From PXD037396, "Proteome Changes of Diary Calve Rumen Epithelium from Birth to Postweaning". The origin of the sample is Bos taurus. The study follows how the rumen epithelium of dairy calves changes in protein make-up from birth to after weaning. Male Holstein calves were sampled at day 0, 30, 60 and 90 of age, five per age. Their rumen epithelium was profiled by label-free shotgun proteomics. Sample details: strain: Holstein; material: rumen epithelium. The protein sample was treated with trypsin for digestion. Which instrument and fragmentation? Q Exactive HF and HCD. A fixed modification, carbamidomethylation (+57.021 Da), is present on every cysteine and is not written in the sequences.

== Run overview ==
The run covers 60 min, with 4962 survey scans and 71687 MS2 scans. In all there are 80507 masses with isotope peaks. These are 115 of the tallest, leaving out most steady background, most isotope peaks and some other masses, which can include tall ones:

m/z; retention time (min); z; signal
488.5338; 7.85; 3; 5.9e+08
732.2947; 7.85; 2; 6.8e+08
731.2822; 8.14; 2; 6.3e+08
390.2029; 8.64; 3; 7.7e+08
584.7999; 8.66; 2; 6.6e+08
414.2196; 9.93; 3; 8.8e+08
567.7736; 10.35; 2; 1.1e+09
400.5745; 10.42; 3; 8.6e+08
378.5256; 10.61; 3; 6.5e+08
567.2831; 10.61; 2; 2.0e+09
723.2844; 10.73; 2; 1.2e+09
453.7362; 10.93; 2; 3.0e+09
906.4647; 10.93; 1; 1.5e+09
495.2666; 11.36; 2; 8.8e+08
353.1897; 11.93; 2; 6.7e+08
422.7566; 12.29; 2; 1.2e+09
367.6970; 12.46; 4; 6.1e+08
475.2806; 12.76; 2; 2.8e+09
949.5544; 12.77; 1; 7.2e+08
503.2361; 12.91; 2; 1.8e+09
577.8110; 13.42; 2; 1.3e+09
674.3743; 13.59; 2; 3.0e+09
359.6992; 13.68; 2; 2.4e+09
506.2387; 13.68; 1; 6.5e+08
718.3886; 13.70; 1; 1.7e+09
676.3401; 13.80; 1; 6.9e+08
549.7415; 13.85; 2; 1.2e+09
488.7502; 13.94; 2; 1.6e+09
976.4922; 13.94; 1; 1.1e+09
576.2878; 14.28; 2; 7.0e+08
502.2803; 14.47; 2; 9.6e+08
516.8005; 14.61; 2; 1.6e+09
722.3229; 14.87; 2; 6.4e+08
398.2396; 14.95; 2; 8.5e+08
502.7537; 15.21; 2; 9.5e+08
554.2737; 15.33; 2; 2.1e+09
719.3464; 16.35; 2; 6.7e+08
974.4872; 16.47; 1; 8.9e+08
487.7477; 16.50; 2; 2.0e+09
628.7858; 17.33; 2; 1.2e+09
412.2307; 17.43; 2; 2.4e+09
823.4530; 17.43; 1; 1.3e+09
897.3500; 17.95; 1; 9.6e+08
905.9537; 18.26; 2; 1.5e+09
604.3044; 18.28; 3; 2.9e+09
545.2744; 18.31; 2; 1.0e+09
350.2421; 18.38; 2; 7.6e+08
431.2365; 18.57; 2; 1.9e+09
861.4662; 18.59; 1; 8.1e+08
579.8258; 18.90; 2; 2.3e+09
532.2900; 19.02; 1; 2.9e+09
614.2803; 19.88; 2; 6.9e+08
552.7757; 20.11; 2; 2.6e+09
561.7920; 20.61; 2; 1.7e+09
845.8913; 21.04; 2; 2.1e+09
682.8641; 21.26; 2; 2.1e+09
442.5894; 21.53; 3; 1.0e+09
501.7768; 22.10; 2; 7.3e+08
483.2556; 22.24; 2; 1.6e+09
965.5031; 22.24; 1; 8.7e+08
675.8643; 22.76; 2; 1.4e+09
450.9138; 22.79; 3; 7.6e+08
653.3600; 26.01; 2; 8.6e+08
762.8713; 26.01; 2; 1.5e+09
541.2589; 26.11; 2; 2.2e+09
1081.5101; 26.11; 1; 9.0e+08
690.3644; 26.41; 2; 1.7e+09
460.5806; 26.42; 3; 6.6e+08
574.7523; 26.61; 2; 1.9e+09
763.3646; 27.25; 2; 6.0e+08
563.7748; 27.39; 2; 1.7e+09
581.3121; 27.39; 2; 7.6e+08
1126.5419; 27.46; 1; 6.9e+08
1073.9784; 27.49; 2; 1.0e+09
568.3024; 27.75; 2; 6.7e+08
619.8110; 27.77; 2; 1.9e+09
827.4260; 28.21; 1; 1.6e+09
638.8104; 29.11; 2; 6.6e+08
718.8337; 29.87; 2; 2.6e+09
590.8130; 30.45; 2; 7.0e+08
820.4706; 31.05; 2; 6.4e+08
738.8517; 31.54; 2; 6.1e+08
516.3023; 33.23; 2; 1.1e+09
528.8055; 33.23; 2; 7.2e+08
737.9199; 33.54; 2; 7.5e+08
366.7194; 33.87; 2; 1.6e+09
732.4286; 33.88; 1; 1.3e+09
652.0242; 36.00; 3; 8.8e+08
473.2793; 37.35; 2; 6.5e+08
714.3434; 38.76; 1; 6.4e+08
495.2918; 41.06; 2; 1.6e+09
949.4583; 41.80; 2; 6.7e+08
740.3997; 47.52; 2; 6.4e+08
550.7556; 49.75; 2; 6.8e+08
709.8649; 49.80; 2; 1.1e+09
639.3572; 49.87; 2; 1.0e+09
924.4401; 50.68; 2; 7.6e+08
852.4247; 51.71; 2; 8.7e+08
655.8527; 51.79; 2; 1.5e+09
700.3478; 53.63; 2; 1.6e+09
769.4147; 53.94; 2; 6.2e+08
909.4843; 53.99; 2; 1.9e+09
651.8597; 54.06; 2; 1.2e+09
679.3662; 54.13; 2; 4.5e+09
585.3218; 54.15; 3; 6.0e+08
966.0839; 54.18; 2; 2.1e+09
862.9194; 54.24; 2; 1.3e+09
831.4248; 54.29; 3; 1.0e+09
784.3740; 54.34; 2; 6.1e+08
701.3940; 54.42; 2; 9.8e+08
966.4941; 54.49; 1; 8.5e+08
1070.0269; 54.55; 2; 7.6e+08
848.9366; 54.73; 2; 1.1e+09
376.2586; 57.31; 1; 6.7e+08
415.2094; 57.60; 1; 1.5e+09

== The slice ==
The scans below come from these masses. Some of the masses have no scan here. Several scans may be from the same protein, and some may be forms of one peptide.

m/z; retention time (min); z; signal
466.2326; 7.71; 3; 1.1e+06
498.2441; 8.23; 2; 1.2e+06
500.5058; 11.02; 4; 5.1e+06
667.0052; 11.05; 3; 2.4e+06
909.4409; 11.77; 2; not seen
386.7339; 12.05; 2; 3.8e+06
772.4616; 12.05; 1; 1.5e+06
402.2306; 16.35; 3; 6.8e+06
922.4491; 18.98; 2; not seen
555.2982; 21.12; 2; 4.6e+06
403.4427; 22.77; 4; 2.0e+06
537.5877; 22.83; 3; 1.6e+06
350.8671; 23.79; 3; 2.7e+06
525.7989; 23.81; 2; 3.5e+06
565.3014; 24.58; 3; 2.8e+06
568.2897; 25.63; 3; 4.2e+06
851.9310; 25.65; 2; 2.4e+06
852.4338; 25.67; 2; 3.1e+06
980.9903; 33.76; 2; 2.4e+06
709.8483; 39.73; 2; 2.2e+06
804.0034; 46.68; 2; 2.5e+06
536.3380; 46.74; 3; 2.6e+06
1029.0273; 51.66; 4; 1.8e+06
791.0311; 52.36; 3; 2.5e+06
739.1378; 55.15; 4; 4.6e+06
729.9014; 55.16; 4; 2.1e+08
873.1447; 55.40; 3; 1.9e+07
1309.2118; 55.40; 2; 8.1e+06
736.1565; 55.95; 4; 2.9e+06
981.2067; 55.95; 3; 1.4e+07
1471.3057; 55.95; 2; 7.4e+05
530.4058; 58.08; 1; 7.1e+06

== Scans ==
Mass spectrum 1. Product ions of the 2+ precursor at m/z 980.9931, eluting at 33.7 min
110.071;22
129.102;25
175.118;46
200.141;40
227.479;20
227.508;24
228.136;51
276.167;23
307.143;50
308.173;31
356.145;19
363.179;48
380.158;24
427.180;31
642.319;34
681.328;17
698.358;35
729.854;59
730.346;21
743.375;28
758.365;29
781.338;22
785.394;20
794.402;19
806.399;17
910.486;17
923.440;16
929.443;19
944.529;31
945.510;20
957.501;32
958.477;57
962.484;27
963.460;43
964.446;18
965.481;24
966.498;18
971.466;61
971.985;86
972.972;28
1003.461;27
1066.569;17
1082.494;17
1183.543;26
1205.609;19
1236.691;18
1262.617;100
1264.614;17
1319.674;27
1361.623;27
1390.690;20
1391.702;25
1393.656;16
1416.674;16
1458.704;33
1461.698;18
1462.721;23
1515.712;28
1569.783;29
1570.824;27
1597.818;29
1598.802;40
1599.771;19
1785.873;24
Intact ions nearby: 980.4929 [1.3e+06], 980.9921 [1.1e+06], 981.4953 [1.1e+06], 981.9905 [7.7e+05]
Candidates: {"AASGSPARPATVLGTMEMGR isolated at M+1": "85%"}
From: Aldo-keto reductase family 7 member A2 (AKR7A2, A0AAA9S338)
Peak identities:
175.118 → y1
363.179 → y3
681.328 → b8-NH3
698.358 → b8
781.338 → y7
785.394 → y15-NH3^2+
971.466 → prec-H2O^2+
971.985 → prec-NH3^2+
1066.569 → b12
1236.691 → b14
1262.617 → y12
1569.783 → y15-NH3
1597.818 → b17
1785.873 → b19

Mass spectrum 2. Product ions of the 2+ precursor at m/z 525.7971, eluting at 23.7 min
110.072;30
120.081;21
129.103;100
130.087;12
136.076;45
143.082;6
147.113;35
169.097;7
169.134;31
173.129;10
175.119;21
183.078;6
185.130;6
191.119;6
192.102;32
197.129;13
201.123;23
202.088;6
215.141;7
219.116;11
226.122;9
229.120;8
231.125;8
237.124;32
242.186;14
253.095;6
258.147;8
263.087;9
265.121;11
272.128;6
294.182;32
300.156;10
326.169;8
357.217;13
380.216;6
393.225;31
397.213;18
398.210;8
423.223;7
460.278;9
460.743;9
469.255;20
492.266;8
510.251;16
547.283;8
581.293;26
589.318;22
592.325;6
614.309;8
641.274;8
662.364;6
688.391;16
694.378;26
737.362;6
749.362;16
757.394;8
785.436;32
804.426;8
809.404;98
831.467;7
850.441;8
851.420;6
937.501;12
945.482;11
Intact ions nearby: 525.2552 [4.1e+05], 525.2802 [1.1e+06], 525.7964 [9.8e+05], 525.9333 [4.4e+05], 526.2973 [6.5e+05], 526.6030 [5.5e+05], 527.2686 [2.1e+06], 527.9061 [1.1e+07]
Candidates: {"LKDIASEFK": "99%"}
From: ATL3 protein (ATL3, A5PJD6)
Peak identities:
120.081 → Imm-F
129.103 → y1-H2O
130.087 → y1-NH3
147.113 → y1
242.186 → b2
294.182 → y2
300.156 → internal DIA
357.217 → b3
423.223 → y3
460.743 → y8-NH3^2+
469.255 → y8^2+
510.251 → y4
581.293 → y5
694.378 → y6
809.404 → y7
937.501 → y8

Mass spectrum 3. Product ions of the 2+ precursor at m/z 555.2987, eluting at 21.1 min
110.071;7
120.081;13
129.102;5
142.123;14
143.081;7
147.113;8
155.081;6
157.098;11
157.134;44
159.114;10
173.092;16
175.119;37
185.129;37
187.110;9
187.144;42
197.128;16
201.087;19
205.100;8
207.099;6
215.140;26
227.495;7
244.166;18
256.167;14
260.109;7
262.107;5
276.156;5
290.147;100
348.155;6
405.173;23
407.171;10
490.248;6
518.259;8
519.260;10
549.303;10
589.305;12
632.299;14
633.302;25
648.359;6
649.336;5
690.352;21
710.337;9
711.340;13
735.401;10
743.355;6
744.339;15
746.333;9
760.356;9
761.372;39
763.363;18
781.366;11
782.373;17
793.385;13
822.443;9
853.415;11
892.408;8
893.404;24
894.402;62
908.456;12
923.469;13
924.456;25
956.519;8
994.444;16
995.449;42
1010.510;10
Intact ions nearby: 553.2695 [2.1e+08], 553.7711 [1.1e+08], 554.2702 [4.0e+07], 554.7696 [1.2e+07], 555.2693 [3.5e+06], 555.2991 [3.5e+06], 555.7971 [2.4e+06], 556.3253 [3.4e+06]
Candidates: {"VSTSSVGTFPK": "90%"}
From: Hydroxymethylglutaryl-CoA lyase, mitochondrial (HMGCL, Q29448)
Peak identities:
120.081 → Imm-F
129.102 → y1-H2O
147.113 → y1
159.114 → a2
187.110 → b2
244.166 → y2
549.303 → y5
648.359 → y6
735.401 → y7
822.443 → y8
923.469 → y9
1010.510 → y10

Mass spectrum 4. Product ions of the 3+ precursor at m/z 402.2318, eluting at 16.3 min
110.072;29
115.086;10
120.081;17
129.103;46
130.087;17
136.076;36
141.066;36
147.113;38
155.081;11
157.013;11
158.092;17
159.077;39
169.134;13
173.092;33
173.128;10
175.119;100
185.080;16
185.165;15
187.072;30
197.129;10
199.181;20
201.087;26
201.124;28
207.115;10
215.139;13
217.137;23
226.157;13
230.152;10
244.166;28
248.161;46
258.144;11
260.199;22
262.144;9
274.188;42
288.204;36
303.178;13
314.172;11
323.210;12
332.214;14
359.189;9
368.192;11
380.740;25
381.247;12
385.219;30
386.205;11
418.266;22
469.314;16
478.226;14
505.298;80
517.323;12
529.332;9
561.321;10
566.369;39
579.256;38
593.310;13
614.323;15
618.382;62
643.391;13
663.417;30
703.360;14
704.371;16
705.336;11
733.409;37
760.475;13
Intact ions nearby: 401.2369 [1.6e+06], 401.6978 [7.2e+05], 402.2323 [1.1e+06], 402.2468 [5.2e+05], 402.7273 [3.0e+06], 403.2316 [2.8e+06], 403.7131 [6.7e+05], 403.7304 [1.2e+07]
Candidates: {"AEIMPPPPKPK": "99%"}
From: Lipoamide acyltransferase component of branched-chain alpha-keto acid dehydrogenase complex, mitochondrial (DBT, P11181)
Peak identities:
129.103 → y1-H2O
130.087 → y1-NH3
147.113 → y1
173.092 → a2
201.087 → b2
226.157 → y2-H2O
244.166 → y2
314.172 → b3
332.214 → y6^2+
380.740 → y7^2+
469.314 → y4
566.369 → y5
663.417 → y6
760.475 → y7
Apparently also in the isolation window: ADLSGITK, charge 2, m/z 402.73; its peaks: b2 187.072, y2 248.161, y4 418.266, y5 505.298, y6 618.382, y7 733.409

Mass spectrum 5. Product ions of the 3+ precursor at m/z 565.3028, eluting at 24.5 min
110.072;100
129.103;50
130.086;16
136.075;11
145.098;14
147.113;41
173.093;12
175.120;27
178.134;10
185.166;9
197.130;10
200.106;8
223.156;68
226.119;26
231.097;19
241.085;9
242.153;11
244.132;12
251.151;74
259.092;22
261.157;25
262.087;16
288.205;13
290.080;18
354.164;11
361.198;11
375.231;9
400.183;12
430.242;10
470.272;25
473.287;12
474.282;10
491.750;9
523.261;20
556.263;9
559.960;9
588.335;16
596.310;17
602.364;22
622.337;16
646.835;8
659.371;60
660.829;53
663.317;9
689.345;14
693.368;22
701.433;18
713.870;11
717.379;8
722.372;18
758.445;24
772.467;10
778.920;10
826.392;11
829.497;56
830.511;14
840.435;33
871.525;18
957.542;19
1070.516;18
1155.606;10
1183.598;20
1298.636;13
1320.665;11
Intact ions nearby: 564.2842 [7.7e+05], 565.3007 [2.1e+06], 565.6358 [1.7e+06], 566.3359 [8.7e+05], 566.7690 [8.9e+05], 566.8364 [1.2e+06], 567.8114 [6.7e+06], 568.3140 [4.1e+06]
Candidates: {"HLELAIRNDEELNK": "98%"}
From: Histone H2A.J (H2AJ, Q3ZBX9) (or a close relative)
Peak identities:
110.072 → Imm-H
129.103 → y1-H2O
130.086 → y1-NH3
147.113 → y1
223.156 → a2
244.132 → y2-NH3
251.151 → b2
261.157 → y2
474.282 → b8^2+
596.310 → b10^2+
660.829 → b11^2+
713.870 → y12-NH3^2+
717.379 → b12^2+
722.372 → y12^2+
778.920 → y13^2+
1183.598 → y10-H2O
1320.665 → b11

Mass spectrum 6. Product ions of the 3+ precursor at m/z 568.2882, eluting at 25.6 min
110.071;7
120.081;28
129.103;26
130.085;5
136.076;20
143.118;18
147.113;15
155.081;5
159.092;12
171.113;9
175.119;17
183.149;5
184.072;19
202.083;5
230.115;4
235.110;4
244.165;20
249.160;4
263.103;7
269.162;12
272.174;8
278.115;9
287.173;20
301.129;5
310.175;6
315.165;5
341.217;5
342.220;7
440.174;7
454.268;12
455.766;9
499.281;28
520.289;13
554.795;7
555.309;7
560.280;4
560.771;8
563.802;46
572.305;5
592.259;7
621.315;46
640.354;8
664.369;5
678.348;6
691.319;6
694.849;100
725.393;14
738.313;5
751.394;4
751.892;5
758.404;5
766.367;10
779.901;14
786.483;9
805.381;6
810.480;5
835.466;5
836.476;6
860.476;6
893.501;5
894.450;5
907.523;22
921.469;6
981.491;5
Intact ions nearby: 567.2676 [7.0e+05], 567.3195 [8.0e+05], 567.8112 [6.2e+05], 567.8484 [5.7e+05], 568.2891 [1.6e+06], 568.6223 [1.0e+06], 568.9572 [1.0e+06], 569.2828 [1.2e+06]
Candidates: {"GSGIFDESGPVQTRPR": "99%"}
From: Jupiter microtubule associated homolog 2 (JPT2, A0A3Q1N1K0)
Peak identities:
120.081 → Imm-F
143.118 → internal GI-CO
155.081 → internal GP
171.113 → internal GI
175.119 → y1
184.072 → b3-H2O
202.083 → b3
230.115 → internal QT
235.110 → internal FD-CO
263.103 → internal FD
272.174 → y2
287.173 → a4
315.165 → b4
455.766 → y8^2+
499.281 → y9^2+
554.795 → y10-H2O^2+
563.802 → y10^2+
621.315 → y11^2+
640.354 → y5-NH3
694.849 → y12^2+
751.394 → y13^2+
751.892 → y13^2+ M+1
779.901 → y14^2+
836.476 → y7-NH3
893.501 → y8-NH3

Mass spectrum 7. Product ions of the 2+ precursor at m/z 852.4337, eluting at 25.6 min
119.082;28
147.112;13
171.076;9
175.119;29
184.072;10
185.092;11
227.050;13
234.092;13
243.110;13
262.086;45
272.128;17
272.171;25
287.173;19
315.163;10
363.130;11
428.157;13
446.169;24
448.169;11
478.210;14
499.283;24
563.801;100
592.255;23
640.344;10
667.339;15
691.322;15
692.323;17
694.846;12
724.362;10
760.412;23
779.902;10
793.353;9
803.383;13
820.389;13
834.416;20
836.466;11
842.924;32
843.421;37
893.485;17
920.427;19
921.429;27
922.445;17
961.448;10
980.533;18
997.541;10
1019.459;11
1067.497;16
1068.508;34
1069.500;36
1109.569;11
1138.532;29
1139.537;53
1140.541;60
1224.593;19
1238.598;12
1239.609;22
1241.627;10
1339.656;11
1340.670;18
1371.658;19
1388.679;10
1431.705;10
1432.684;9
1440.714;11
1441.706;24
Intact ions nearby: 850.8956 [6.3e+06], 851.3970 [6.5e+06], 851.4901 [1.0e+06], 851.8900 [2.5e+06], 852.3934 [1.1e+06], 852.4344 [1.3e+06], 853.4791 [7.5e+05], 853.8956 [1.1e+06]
Candidates: {"GSGIFDESGPVQTRPR isolated at M+1": "90%"}
From: Jupiter microtubule associated homolog 2 (JPT2, A0A3Q1N1K0)
Peak identities:
175.119 → y1
184.072 → b3-H2O
272.171 → y2
287.173 → a4
315.163 → b4
499.283 → y9^2+
563.801 → y10^2+
640.344 → y5-NH3
694.846 → y12^2+
779.902 → y14^2+
836.466 → y7-NH3
842.924 → prec-H2O^2+
843.421 → prec-NH3^2+
893.485 → y8-NH3
980.533 → y9-NH3
997.541 → y9
1109.569 → y10-NH3
1224.593 → y11-NH3
1241.627 → y11
1371.658 → y12-NH3
1388.679 → y12
1431.705 → b14

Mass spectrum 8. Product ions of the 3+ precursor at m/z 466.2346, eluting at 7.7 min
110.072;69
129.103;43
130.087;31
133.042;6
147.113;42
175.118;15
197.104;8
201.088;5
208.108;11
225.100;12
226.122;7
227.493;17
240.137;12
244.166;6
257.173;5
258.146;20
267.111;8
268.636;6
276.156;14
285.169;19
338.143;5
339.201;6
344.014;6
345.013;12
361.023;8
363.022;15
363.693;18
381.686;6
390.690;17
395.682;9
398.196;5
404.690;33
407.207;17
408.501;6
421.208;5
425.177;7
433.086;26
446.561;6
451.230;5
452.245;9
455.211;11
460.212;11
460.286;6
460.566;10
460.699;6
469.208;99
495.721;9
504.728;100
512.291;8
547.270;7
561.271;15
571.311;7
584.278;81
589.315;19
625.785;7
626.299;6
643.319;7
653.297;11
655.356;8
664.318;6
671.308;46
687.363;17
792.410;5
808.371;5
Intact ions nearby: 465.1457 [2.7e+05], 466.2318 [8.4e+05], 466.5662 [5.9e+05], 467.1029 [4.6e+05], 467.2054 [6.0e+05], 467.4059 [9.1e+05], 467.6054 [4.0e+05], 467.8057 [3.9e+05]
Candidates: {"RGAPSDSHEALEK": "99%"}
From: TRIO and F-actin binding protein (TRIOBP, F6RV75)
Peak identities:
110.072 → Imm-H
129.103 → y1-H2O
130.087 → y1-NH3
147.113 → y1
197.104 → b2-NH3
201.088 → internal EA
225.100 → internal SH
226.122 → b5-H2O^2+
257.173 → a3
258.146 → y2-H2O
267.111 → internal HE
276.156 → y2
285.169 → b3
363.693 → y6^2+
395.682 → b8-H2O^2+
398.196 → y7-H2O^2+
404.690 → b8^2+
407.207 → y7^2+
425.177 → internal SHEA
451.230 → internal HEAL
460.212 → b9-H2O^2+
460.566 → prec-NH3^3+
460.699 → b9-NH3^2+
469.208 → b9^2+
495.721 → b10-H2O^2+
504.728 → b10^2+
561.271 → b11^2+
571.311 → y5-H2O
584.278 → b6
589.315 → y5
625.785 → b12^2+
643.319 → a7
653.297 → b7-H2O
671.308 → b7
808.371 → b8

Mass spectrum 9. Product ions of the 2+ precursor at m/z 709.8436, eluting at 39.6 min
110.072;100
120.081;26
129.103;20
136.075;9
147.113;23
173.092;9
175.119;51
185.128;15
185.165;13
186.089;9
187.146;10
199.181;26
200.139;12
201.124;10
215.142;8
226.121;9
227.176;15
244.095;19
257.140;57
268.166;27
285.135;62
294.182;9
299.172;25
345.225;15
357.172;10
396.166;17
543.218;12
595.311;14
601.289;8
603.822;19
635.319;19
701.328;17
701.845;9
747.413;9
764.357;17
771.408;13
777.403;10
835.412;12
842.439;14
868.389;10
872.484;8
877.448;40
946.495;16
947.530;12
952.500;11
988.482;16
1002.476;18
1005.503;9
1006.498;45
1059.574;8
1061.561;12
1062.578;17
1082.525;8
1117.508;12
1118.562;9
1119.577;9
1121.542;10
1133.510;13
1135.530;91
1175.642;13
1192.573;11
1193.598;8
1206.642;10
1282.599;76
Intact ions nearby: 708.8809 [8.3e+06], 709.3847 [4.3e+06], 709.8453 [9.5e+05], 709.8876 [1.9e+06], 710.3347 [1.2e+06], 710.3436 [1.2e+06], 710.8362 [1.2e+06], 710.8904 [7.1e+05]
Candidates: {"ATIMCASYVQFK": "90%"}
From: Replication protein A 14 kDa subunit (RPA3, Q3SZ11)
Peak identities:
120.081 → Imm-F
129.103 → y1-H2O
136.075 → Imm-Y
147.113 → y1
173.092 → b2
268.166 → b3-H2O
294.182 → y2
701.328 → prec-NH3^2+
771.408 → y6
842.439 → y7
1002.476 → y8
1133.510 → y9
Apparently also in the isolation window: HFEELETIMDR, charge 2, m/z 710.33; its peaks: y1 175.119, b2 285.135, b4 543.218, y5 635.319, y7 877.448, y9 1135.530, y10 1282.599

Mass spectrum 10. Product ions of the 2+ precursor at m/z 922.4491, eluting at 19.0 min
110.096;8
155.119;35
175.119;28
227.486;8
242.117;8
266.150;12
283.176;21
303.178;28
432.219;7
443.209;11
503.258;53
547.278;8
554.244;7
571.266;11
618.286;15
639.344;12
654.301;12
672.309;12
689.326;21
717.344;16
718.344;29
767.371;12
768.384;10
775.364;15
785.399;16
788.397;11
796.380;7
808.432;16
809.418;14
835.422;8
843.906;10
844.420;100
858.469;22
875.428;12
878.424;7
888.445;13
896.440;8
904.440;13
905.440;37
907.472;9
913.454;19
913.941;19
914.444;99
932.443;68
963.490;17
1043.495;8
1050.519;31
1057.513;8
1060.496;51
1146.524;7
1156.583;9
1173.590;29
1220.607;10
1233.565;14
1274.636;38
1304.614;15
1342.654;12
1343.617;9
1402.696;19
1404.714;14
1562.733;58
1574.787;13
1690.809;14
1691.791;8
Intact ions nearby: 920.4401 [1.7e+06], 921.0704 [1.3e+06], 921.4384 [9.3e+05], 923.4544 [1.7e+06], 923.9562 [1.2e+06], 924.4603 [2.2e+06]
Candidates: {"[Delta:H(2)C(2)]-KQCANLETAIADAEQR": "75%"}
Peak identities:
155.119 → b1
175.119 → y1
266.150 → b2-NH3
283.176 → b2
303.178 → y2
432.219 → y3
443.209 → b3
503.258 → y4
618.286 → y5
689.326 → y6
913.454 → prec-H2O^2+
913.941 → prec-NH3^2+

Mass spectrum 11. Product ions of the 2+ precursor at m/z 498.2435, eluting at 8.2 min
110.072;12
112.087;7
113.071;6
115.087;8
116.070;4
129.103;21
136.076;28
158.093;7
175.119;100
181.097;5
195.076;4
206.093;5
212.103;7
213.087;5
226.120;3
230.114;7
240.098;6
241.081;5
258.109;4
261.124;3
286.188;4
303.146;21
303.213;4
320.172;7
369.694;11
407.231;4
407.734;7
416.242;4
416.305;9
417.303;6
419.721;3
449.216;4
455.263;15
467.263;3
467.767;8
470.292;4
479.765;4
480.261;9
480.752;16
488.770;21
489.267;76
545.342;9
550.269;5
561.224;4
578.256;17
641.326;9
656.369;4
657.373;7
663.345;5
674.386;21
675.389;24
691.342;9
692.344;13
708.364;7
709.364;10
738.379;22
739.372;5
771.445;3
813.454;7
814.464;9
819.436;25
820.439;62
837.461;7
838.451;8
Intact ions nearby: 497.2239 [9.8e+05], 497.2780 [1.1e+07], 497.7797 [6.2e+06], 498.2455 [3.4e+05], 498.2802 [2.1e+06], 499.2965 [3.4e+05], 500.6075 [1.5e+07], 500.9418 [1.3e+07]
Candidates: {"QEPGEPGGPK": "90%"}
From: Jupiter microtubule associated homolog 2 (JPT2, A0A3Q1N1K0)
Peak identities:
129.103 → y1-H2O
230.114 → a2
240.098 → b2-H2O
241.081 → b2-NH3
258.109 → b2
369.694 → y8^2+
455.263 → y5
641.326 → y7
738.379 → y8

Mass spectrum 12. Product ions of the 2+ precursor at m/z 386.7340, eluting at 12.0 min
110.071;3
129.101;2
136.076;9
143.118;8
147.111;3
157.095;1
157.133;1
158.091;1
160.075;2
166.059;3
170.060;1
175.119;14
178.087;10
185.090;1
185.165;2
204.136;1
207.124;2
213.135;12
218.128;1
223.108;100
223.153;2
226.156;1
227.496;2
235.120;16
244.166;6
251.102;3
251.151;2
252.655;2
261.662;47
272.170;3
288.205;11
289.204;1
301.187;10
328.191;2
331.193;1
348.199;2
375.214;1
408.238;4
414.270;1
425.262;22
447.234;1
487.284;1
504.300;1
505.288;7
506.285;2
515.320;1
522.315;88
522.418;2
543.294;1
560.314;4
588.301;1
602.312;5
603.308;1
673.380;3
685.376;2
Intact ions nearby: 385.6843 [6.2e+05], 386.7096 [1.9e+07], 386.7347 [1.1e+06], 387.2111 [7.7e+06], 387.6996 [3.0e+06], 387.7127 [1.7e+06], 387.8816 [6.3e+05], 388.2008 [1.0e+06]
Candidates: {"VGTTLPGK": "90%"}
From: 1,4-alpha-glucan-branching enzyme (GBE1, A0A3Q1MPG8)
Peak identities:
129.101 → a2
147.111 → y1
157.095 → b2
204.136 → y2
301.187 → y3
328.191 → y7-H2O^2+
414.270 → y4
515.320 → y5
673.380 → y7

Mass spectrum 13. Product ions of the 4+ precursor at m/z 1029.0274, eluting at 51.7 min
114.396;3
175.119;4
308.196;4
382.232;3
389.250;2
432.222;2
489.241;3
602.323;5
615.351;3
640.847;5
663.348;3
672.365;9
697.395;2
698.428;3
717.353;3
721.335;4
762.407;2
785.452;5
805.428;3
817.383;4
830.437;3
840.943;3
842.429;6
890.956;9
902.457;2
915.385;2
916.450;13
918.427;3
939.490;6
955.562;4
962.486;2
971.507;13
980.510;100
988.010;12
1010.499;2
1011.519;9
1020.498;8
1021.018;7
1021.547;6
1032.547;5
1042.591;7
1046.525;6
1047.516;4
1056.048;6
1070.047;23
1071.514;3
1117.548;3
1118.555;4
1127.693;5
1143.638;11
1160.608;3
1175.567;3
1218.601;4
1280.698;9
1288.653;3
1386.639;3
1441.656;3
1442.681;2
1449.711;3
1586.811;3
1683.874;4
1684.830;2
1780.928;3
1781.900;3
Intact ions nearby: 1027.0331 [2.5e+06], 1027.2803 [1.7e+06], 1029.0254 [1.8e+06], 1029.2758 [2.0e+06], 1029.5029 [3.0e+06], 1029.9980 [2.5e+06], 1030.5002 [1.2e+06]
Candidates: {"RRS[Phospho]PPVQEAGPGEPPPVPPLPPPPPSALTASELDLGEQR": "40%"}
From: Centromere protein V (CENPV, G3N1U1), if the peptide is right
Peak identities:
175.119 → y1
308.196 → internal PPL
382.232 → b3-H3PO4
432.222 → y3
489.241 → y4
602.323 → y5
717.353 → y6
721.335 → b13^2+
830.437 → y7
842.429 → y16^2+
890.956 → y17^2+
916.450 → b17^2+
939.490 → y18^2+
988.010 → y19^2+
1046.525 → y9
1070.047 → b20^2+
1117.548 → y10
1118.555 → b21^2+
1218.601 → y11
1441.656 → b13
1586.811 → y15
1683.874 → y16
1780.928 → y17

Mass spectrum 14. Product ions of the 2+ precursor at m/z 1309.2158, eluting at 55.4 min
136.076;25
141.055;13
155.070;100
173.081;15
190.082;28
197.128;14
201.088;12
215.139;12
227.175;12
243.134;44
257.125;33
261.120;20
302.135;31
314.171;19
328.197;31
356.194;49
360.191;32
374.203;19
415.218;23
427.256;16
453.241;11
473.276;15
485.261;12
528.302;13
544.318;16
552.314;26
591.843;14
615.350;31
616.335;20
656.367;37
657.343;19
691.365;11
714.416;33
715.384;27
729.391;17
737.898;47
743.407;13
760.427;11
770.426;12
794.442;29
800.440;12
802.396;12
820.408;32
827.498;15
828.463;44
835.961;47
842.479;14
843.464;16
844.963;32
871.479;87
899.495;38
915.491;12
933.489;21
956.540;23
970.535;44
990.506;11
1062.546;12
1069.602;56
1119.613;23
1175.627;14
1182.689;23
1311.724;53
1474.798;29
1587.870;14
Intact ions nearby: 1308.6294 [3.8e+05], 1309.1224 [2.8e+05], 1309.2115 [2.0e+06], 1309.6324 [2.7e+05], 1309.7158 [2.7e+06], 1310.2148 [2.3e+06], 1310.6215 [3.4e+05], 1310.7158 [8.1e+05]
Candidates: {"VGAGAPVYLAAVLEYLTAEILELAGN": "99%"}
From: Histone H2A.J (H2AJ, Q3ZBX9) (or a close relative)
Peak identities:
136.076 → Imm-Y
190.082 → y2
257.125 → internal GAGA
261.120 → y3
302.135 → internal TAE
314.171 → internal AEI
328.197 → a5
356.194 → b5
360.191 → internal PVY
374.203 → y4
415.218 → internal LTAE
427.256 → internal AEIL
453.241 → b6
473.276 → internal PVYL
485.261 → internal EILE
552.314 → b7
615.350 → internal PVYLAA
616.335 → y6
715.384 → b8
828.463 → b9
899.495 → b10
970.535 → b11
1069.602 → b12
1182.689 → b13
1311.724 → b14
1474.798 → b15
1587.870 → b16

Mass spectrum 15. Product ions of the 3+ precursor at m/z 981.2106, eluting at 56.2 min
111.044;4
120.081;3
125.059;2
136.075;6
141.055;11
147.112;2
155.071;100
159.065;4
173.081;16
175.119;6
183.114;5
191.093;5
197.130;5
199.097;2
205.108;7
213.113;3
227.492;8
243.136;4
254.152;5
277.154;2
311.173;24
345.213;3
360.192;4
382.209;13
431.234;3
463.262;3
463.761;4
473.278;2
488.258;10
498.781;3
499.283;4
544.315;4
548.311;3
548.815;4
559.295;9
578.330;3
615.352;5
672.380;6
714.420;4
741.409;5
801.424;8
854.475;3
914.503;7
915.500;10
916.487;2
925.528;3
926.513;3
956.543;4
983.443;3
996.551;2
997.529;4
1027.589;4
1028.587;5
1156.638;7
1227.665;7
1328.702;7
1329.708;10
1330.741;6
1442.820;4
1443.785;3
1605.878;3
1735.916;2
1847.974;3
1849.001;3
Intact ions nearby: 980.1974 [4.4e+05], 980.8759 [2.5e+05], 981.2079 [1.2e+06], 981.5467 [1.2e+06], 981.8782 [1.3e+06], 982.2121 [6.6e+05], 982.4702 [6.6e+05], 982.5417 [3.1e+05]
Candidates: {"[Delta:H(2)C(2)]-VGAGAPVYLAAVLEYLTAEILELAGNAAR": "90%"}
From: Histone H2A.J (H2AJ, Q3ZBX9) (or a close relative)
Peak identities:
136.075 → Imm-Y
175.119 → y1
183.114 → b2
254.152 → b3
311.173 → b4
360.192 → internal PVY
382.209 → b5
431.234 → y4
473.278 → internal PVYL
488.258 → y5
544.315 → internal PVYLA
559.295 → y6
578.330 → b7
615.352 → internal PVYLAA
672.380 → y7
801.424 → y8
854.475 → b9
914.503 → y9
915.500 → y17-NH3^2+
925.528 → b10
996.551 → b11
1027.589 → y10
1028.587 → y10 M+1
1156.638 → y11
1227.665 → y12
1328.702 → y13
1329.708 → y13 M+1

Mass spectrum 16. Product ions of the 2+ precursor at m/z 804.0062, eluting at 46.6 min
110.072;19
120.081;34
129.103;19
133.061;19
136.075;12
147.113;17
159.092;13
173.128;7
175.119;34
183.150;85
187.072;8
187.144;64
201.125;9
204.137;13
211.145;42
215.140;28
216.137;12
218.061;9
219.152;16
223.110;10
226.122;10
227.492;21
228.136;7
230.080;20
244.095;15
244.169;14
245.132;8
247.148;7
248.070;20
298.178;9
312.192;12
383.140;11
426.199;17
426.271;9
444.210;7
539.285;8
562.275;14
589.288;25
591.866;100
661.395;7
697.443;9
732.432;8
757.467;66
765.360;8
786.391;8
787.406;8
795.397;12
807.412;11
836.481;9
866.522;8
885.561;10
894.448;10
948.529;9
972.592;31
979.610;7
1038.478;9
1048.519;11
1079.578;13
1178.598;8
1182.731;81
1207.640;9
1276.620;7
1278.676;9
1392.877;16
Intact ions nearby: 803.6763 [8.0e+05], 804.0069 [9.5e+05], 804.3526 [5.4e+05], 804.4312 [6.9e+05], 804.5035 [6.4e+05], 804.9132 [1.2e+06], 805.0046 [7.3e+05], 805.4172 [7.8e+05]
Candidates: {"TIPIPISKPPVFIGK": "99%"}
From: Lipoamide acyltransferase component of branched-chain alpha-keto acid dehydrogenase complex, mitochondrial (DBT, P11181)
Peak identities:
120.081 → Imm-F
129.103 → y1-H2O
147.113 → y1
187.144 → a2
204.137 → y2
215.140 → b2
298.178 → internal PIS
312.192 → b3
426.271 → internal PISK
591.866 → y11^2+
757.467 → y7
885.561 → y8
972.592 → y9
1182.731 → y11
1392.877 → y13
Apparently also in the isolation window: GTTAAQMAQVLQFSR, charge 2, m/z 804.91; its peaks: y1 175.119, y8 948.529, y9 1079.578, y10 1207.640, y11 1278.676

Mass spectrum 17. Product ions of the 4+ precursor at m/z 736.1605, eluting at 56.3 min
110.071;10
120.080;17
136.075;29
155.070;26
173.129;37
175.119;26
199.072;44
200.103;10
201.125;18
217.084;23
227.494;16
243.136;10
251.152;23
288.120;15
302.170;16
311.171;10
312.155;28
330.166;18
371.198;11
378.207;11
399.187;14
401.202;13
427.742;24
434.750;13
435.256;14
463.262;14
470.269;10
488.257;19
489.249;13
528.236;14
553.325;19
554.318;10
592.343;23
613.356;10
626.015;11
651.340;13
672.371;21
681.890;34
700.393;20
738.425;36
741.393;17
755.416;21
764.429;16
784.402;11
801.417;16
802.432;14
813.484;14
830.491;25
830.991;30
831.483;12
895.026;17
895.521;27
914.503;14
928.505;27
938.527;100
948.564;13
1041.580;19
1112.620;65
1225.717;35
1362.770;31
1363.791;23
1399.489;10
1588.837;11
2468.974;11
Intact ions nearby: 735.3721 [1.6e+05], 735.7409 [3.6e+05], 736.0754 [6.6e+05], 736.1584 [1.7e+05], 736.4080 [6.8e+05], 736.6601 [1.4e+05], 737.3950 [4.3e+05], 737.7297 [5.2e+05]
Candidates: {"[Delta:H(2)C(2)]-VGAGAPVYLAAVLEYLTAEILELAGNAAR": "30%"}
From: Histone H2A.J (H2AJ, Q3ZBX9) (or a close relative), if the peptide is right
Peak identities:
136.075 → Imm-Y
175.119 → y1
311.171 → b4
488.257 → y5
741.393 → b8
784.402 → y8-NH3
801.417 → y8
914.503 → y9

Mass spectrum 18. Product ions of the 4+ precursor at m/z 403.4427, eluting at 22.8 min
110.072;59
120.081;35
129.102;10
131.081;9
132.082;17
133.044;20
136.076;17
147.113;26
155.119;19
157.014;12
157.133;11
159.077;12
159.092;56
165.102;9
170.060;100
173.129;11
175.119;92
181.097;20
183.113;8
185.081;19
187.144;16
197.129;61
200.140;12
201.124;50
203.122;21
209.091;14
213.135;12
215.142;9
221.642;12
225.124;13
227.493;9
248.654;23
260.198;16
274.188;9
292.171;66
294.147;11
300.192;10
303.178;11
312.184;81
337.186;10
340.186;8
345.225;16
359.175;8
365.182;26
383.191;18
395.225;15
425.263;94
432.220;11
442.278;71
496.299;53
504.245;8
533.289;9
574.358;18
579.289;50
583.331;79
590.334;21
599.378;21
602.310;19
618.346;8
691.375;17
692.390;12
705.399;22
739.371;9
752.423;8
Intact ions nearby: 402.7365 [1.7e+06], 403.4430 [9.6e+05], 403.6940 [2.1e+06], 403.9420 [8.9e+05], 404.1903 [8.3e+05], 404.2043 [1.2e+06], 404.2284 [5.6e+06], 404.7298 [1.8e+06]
Candidates: {"WFCHIQHCPGIR": "90%"}
From: Eukaryotic translation elongation factor 1 epsilon-1 (EEF1E1, Q3SZ15)
Peak identities:
110.072 → Imm-H
120.081 → Imm-F
133.044 → Imm-C(cam)
159.092 → Imm-W
175.119 → y1
221.642 → y4^2+
345.225 → y3
442.278 → y4
602.310 → y5
739.371 → y6

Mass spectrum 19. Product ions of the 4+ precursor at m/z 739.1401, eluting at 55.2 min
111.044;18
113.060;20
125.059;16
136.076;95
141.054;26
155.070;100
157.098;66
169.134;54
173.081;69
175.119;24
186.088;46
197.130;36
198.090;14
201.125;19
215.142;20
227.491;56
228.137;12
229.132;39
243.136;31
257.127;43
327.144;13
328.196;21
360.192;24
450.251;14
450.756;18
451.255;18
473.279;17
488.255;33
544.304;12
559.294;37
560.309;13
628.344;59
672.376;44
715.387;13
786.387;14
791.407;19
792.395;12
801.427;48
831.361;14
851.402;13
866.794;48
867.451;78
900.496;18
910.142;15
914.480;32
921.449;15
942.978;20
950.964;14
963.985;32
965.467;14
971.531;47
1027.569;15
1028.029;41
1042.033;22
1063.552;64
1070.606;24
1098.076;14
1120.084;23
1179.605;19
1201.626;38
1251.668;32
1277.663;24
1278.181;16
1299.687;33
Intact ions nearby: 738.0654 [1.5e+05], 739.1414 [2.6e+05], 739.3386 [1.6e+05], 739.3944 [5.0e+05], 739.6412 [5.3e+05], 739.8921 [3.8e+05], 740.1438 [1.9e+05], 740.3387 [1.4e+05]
Candidates: {"VGAGAPVYLAAVLEYLTAEILELAGNAAR with a calcium ion in place of two protons (+37.947 Da) (unlocalised)": "40%"}
From: Histone H2A.J (H2AJ, Q3ZBX9) (or a close relative), if the peptide is right
Peak identities:
136.076 → Imm-Y
157.098 → b2
175.119 → y1
186.088 → internal GAG
228.137 → b3
229.132 → y2-NH3
257.127 → internal NAA
360.192 → internal PVY
473.279 → internal PVYL
488.255 → y5
559.294 → y6
672.376 → y7
715.387 → b8
801.427 → y8
942.978 → y17^2+
1028.029 → y19^2+
1063.552 → y20^2+
1120.084 → y21^2+
1201.626 → y22^2+
1299.687 → y24^2+

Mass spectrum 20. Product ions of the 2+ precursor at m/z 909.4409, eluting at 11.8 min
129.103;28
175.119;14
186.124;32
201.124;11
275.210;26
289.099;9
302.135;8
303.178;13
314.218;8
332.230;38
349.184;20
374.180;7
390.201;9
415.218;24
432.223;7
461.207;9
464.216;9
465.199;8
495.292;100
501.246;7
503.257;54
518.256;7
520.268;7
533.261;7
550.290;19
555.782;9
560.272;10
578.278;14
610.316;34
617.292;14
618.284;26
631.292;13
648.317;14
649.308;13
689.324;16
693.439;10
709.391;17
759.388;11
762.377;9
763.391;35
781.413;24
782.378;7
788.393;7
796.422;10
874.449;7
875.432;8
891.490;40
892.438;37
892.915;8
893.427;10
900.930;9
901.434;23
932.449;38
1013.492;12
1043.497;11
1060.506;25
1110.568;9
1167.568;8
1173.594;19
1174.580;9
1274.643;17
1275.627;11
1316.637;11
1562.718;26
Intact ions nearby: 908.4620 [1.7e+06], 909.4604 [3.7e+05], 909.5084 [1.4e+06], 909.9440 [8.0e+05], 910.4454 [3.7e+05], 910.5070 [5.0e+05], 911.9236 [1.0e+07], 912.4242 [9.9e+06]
Candidates: {"KQCANLETAIADAEQR": "90%"}
Peak identities:
175.119 → y1
303.178 → y2
432.223 → y3
503.257 → y4
618.284 → y5
649.308 → b12-H2O^2+
689.324 → y6
900.930 → prec-NH3^2+

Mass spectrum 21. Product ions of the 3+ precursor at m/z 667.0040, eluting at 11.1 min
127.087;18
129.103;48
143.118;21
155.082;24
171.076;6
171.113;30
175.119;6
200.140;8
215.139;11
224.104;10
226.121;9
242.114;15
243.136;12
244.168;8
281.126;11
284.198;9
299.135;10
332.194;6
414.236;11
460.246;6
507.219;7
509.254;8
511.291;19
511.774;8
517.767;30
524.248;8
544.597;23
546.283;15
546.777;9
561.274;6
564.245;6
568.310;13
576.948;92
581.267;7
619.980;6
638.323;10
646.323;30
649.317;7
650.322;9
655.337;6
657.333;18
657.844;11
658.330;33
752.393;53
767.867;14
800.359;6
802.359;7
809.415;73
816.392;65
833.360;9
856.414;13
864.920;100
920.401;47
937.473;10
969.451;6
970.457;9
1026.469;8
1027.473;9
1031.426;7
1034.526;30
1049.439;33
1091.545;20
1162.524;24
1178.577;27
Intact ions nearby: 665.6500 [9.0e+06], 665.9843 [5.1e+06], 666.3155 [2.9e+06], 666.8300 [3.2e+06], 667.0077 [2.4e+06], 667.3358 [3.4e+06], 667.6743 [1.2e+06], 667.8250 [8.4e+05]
Candidates: {"AAKPPGGEPGDRPEEAAPPR": "90%"}
From: Jupiter microtubule associated homolog 2 (JPT2, A0A3Q1N1K0)
Peak identities:
127.087 → b3-H2O^2+
175.119 → y1
511.774 → y9^2+
576.948 → y17^3+
646.323 → y12^2+
767.867 → y15^2+
816.392 → y16^2+
856.414 → y17-NH3^2+
864.920 → y17^2+

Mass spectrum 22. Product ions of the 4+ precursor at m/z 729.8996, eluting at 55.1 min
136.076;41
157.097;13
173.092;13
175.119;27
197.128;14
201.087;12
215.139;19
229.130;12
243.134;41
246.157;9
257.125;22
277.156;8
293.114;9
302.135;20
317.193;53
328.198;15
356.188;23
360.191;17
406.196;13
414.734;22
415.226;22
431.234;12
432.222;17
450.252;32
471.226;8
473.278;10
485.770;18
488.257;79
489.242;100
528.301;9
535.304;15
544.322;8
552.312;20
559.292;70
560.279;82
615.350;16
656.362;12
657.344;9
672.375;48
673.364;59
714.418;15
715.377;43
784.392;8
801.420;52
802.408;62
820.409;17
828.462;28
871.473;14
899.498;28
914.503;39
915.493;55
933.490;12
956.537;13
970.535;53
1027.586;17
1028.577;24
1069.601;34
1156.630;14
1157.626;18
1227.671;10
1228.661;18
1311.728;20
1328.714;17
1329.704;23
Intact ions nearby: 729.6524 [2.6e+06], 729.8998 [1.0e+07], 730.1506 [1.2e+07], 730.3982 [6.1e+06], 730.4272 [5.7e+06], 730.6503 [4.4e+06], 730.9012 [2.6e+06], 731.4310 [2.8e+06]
Compared with scan 14, the neutral mass is about 299.15 Da heavier. The peaks in common include that scan's b5, b7, b8, b9, b10, b11, b12 and b14. Shifted by that mass: that scan's y2 to 489.242 (y5 here), y3 to 560.279 (y6 here), y4 to 673.364 (y7 here), y6 to 915.493 (y9 here).
Candidates: {"VGAGAPVYLAAVLEYLTAEILELAGN[Deamidated]AAR": "90%"}
From: Histone H2A.J (H2AJ, Q3ZBX9) (or a close relative)
Peak identities:
136.076 → Imm-Y
157.097 → b2
173.092 → internal TA
175.119 → y1
197.128 → internal PV
201.087 → internal AE
215.139 → internal LT
229.130 → y2-NH3
243.134 → internal LE
246.157 → y2
257.125 → internal GAGA
277.156 → internal YL
293.114 → internal EY
302.135 → internal TAE
317.193 → y3
328.198 → a5
356.188 → b5
360.191 → internal PVY
406.196 → internal LEY
432.222 → y4
473.278 → internal PVYL
489.242 → y5
552.312 → b7
560.279 → y6
615.350 → internal PVYLAA
673.364 → y7
715.377 → b8
784.392 → y8-H2O
802.408 → y8
828.462 → b9
899.498 → b10
915.493 → y9
970.535 → b11
1028.577 → y10
1069.601 → b12
1157.626 → y11
1228.661 → y12
1311.728 → b14
1329.704 → y13

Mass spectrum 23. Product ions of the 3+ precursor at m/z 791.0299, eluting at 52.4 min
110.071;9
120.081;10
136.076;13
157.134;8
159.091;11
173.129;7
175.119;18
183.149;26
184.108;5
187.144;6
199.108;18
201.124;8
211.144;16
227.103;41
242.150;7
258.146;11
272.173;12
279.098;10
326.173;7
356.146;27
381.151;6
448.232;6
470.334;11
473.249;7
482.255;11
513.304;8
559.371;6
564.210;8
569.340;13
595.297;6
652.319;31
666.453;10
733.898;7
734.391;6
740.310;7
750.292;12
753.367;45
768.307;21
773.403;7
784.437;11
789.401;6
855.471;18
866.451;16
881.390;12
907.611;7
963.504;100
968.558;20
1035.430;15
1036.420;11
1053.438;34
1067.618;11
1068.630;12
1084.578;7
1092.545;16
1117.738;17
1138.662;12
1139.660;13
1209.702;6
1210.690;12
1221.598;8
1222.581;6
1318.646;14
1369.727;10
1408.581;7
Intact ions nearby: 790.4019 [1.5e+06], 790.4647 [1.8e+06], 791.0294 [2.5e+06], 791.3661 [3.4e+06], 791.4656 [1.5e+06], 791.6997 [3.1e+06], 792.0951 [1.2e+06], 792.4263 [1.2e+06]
Candidates: {"EGGHSNWLGDPEEPLTGFSWR": "99%"}
From: ATL3 protein (ATL3, A5PJD6)
Peak identities:
110.071 → Imm-H
120.081 → Imm-F
159.091 → Imm-W
175.119 → y1
183.149 → internal PL-CO
199.108 → internal PE-CO
211.144 → internal PL
227.103 → internal PE
356.146 → internal PEE
381.151 → b4
448.232 → y3
473.249 → y8-H2O^2+
482.255 → y8^2+
564.210 → b6-H2O
595.297 → y4
652.319 → y5
740.310 → a7
750.292 → b7-H2O
753.367 → y6
768.307 → b7
866.451 → y7
881.390 → b8
963.504 → y8
1035.430 → b10-H2O
1036.420 → b10-NH3
1053.438 → b10
1092.545 → y9
1221.598 → y10
1318.646 → y11
1408.581 → b13

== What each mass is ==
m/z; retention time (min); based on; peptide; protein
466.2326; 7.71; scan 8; RGAPSDSHEALEK; TRIOBP
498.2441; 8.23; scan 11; QEPGEPGGPK; JPT2
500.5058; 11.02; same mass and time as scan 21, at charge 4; AAKPPGGEPGDRPEEAAPPR; JPT2
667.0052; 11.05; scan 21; AAKPPGGEPGDRPEEAAPPR; JPT2
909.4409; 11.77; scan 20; KQCANLETAIADAEQR; -
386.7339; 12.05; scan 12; VGTTLPGK; GBE1
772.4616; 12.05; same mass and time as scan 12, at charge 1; VGTTLPGK; GBE1
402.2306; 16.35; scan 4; AEIMPPPPKPK; DBT
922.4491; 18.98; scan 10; [Delta:H(2)C(2)]-KQCANLETAIADAEQR (uncertain); -
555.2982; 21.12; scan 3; VSTSSVGTFPK; HMGCL
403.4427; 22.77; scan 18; WFCHIQHCPGIR; EEF1E1
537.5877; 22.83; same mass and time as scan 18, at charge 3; WFCHIQHCPGIR; EEF1E1
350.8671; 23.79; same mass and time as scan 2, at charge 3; LKDIASEFK; ATL3
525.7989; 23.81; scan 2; LKDIASEFK; ATL3
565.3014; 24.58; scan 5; HLELAIRNDEELNK; H2AJ (or a close relative)
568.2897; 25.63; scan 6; GSGIFDESGPVQTRPR; JPT2
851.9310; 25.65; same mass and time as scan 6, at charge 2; GSGIFDESGPVQTRPR; JPT2
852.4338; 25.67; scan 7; GSGIFDESGPVQTRPR isolated at M+1; JPT2
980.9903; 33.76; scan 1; AASGSPARPATVLGTMEMGR isolated at M+1; AKR7A2
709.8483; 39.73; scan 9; ATIMCASYVQFK; RPA3
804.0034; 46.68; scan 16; TIPIPISKPPVFIGK; DBT
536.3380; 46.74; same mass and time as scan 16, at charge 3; TIPIPISKPPVFIGK; DBT
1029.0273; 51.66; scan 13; RRS[Phospho]PPVQEAGPGEPPPVPPLPPPPPSALTASELDLGEQR (only a guess); CENPV, if the peptide is right
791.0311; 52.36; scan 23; EGGHSNWLGDPEEPLTGFSWR; ATL3
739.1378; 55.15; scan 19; VGAGAPVYLAAVLEYLTAEILELAGNAAR with a calcium ion in place of two protons (+37.947 Da) (unlocalised) (only a guess); H2AJ (or a close relative), if the peptide is right
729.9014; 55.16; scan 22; VGAGAPVYLAAVLEYLTAEILELAGN[Deamidated]AAR; H2AJ (or a close relative)
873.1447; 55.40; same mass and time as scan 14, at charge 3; VGAGAPVYLAAVLEYLTAEILELAGN; H2AJ (or a close relative)
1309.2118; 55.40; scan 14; VGAGAPVYLAAVLEYLTAEILELAGN; H2AJ (or a close relative)
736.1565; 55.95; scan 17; [Delta:H(2)C(2)]-VGAGAPVYLAAVLEYLTAEILELAGNAAR (only a guess); H2AJ (or a close relative), if the peptide is right
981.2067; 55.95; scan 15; [Delta:H(2)C(2)]-VGAGAPVYLAAVLEYLTAEILELAGNAAR; H2AJ (or a close relative)
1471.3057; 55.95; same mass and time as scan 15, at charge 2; [Delta:H(2)C(2)]-VGAGAPVYLAAVLEYLTAEILELAGNAAR; H2AJ (or a close relative)
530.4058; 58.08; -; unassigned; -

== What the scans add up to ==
- Scans 2 and 23: 2 peptides of ATL3 protein (ATL3, A5PJD6). These scans cover residues 89-109 and 282-290 of its 541 residues.
- Scans 4 and 16: 2 peptides of Lipoamide acyltransferase component of branched-chain alpha-keto acid dehydrogenase complex, mitochondrial (DBT, P11181). These scans cover residues 223-233 and 236-250 of its 482 residues.
- Scans 5, 14, 15 and 22: 3 peptides of Histone H2A.J (H2AJ, Q3ZBX9). These scans cover residues 44-72 and 83-96 of its 129 residues. Each could also come from a close relative. Scans 17 and 19 may belong here too.
- Scans 6, 7, 11 and 21: 3 peptides of Jupiter microtubule associated homolog 2 (JPT2, A0A3Q1N1K0). These scans cover residues 16-35, 65-80 and 131-140 of its 208 residues.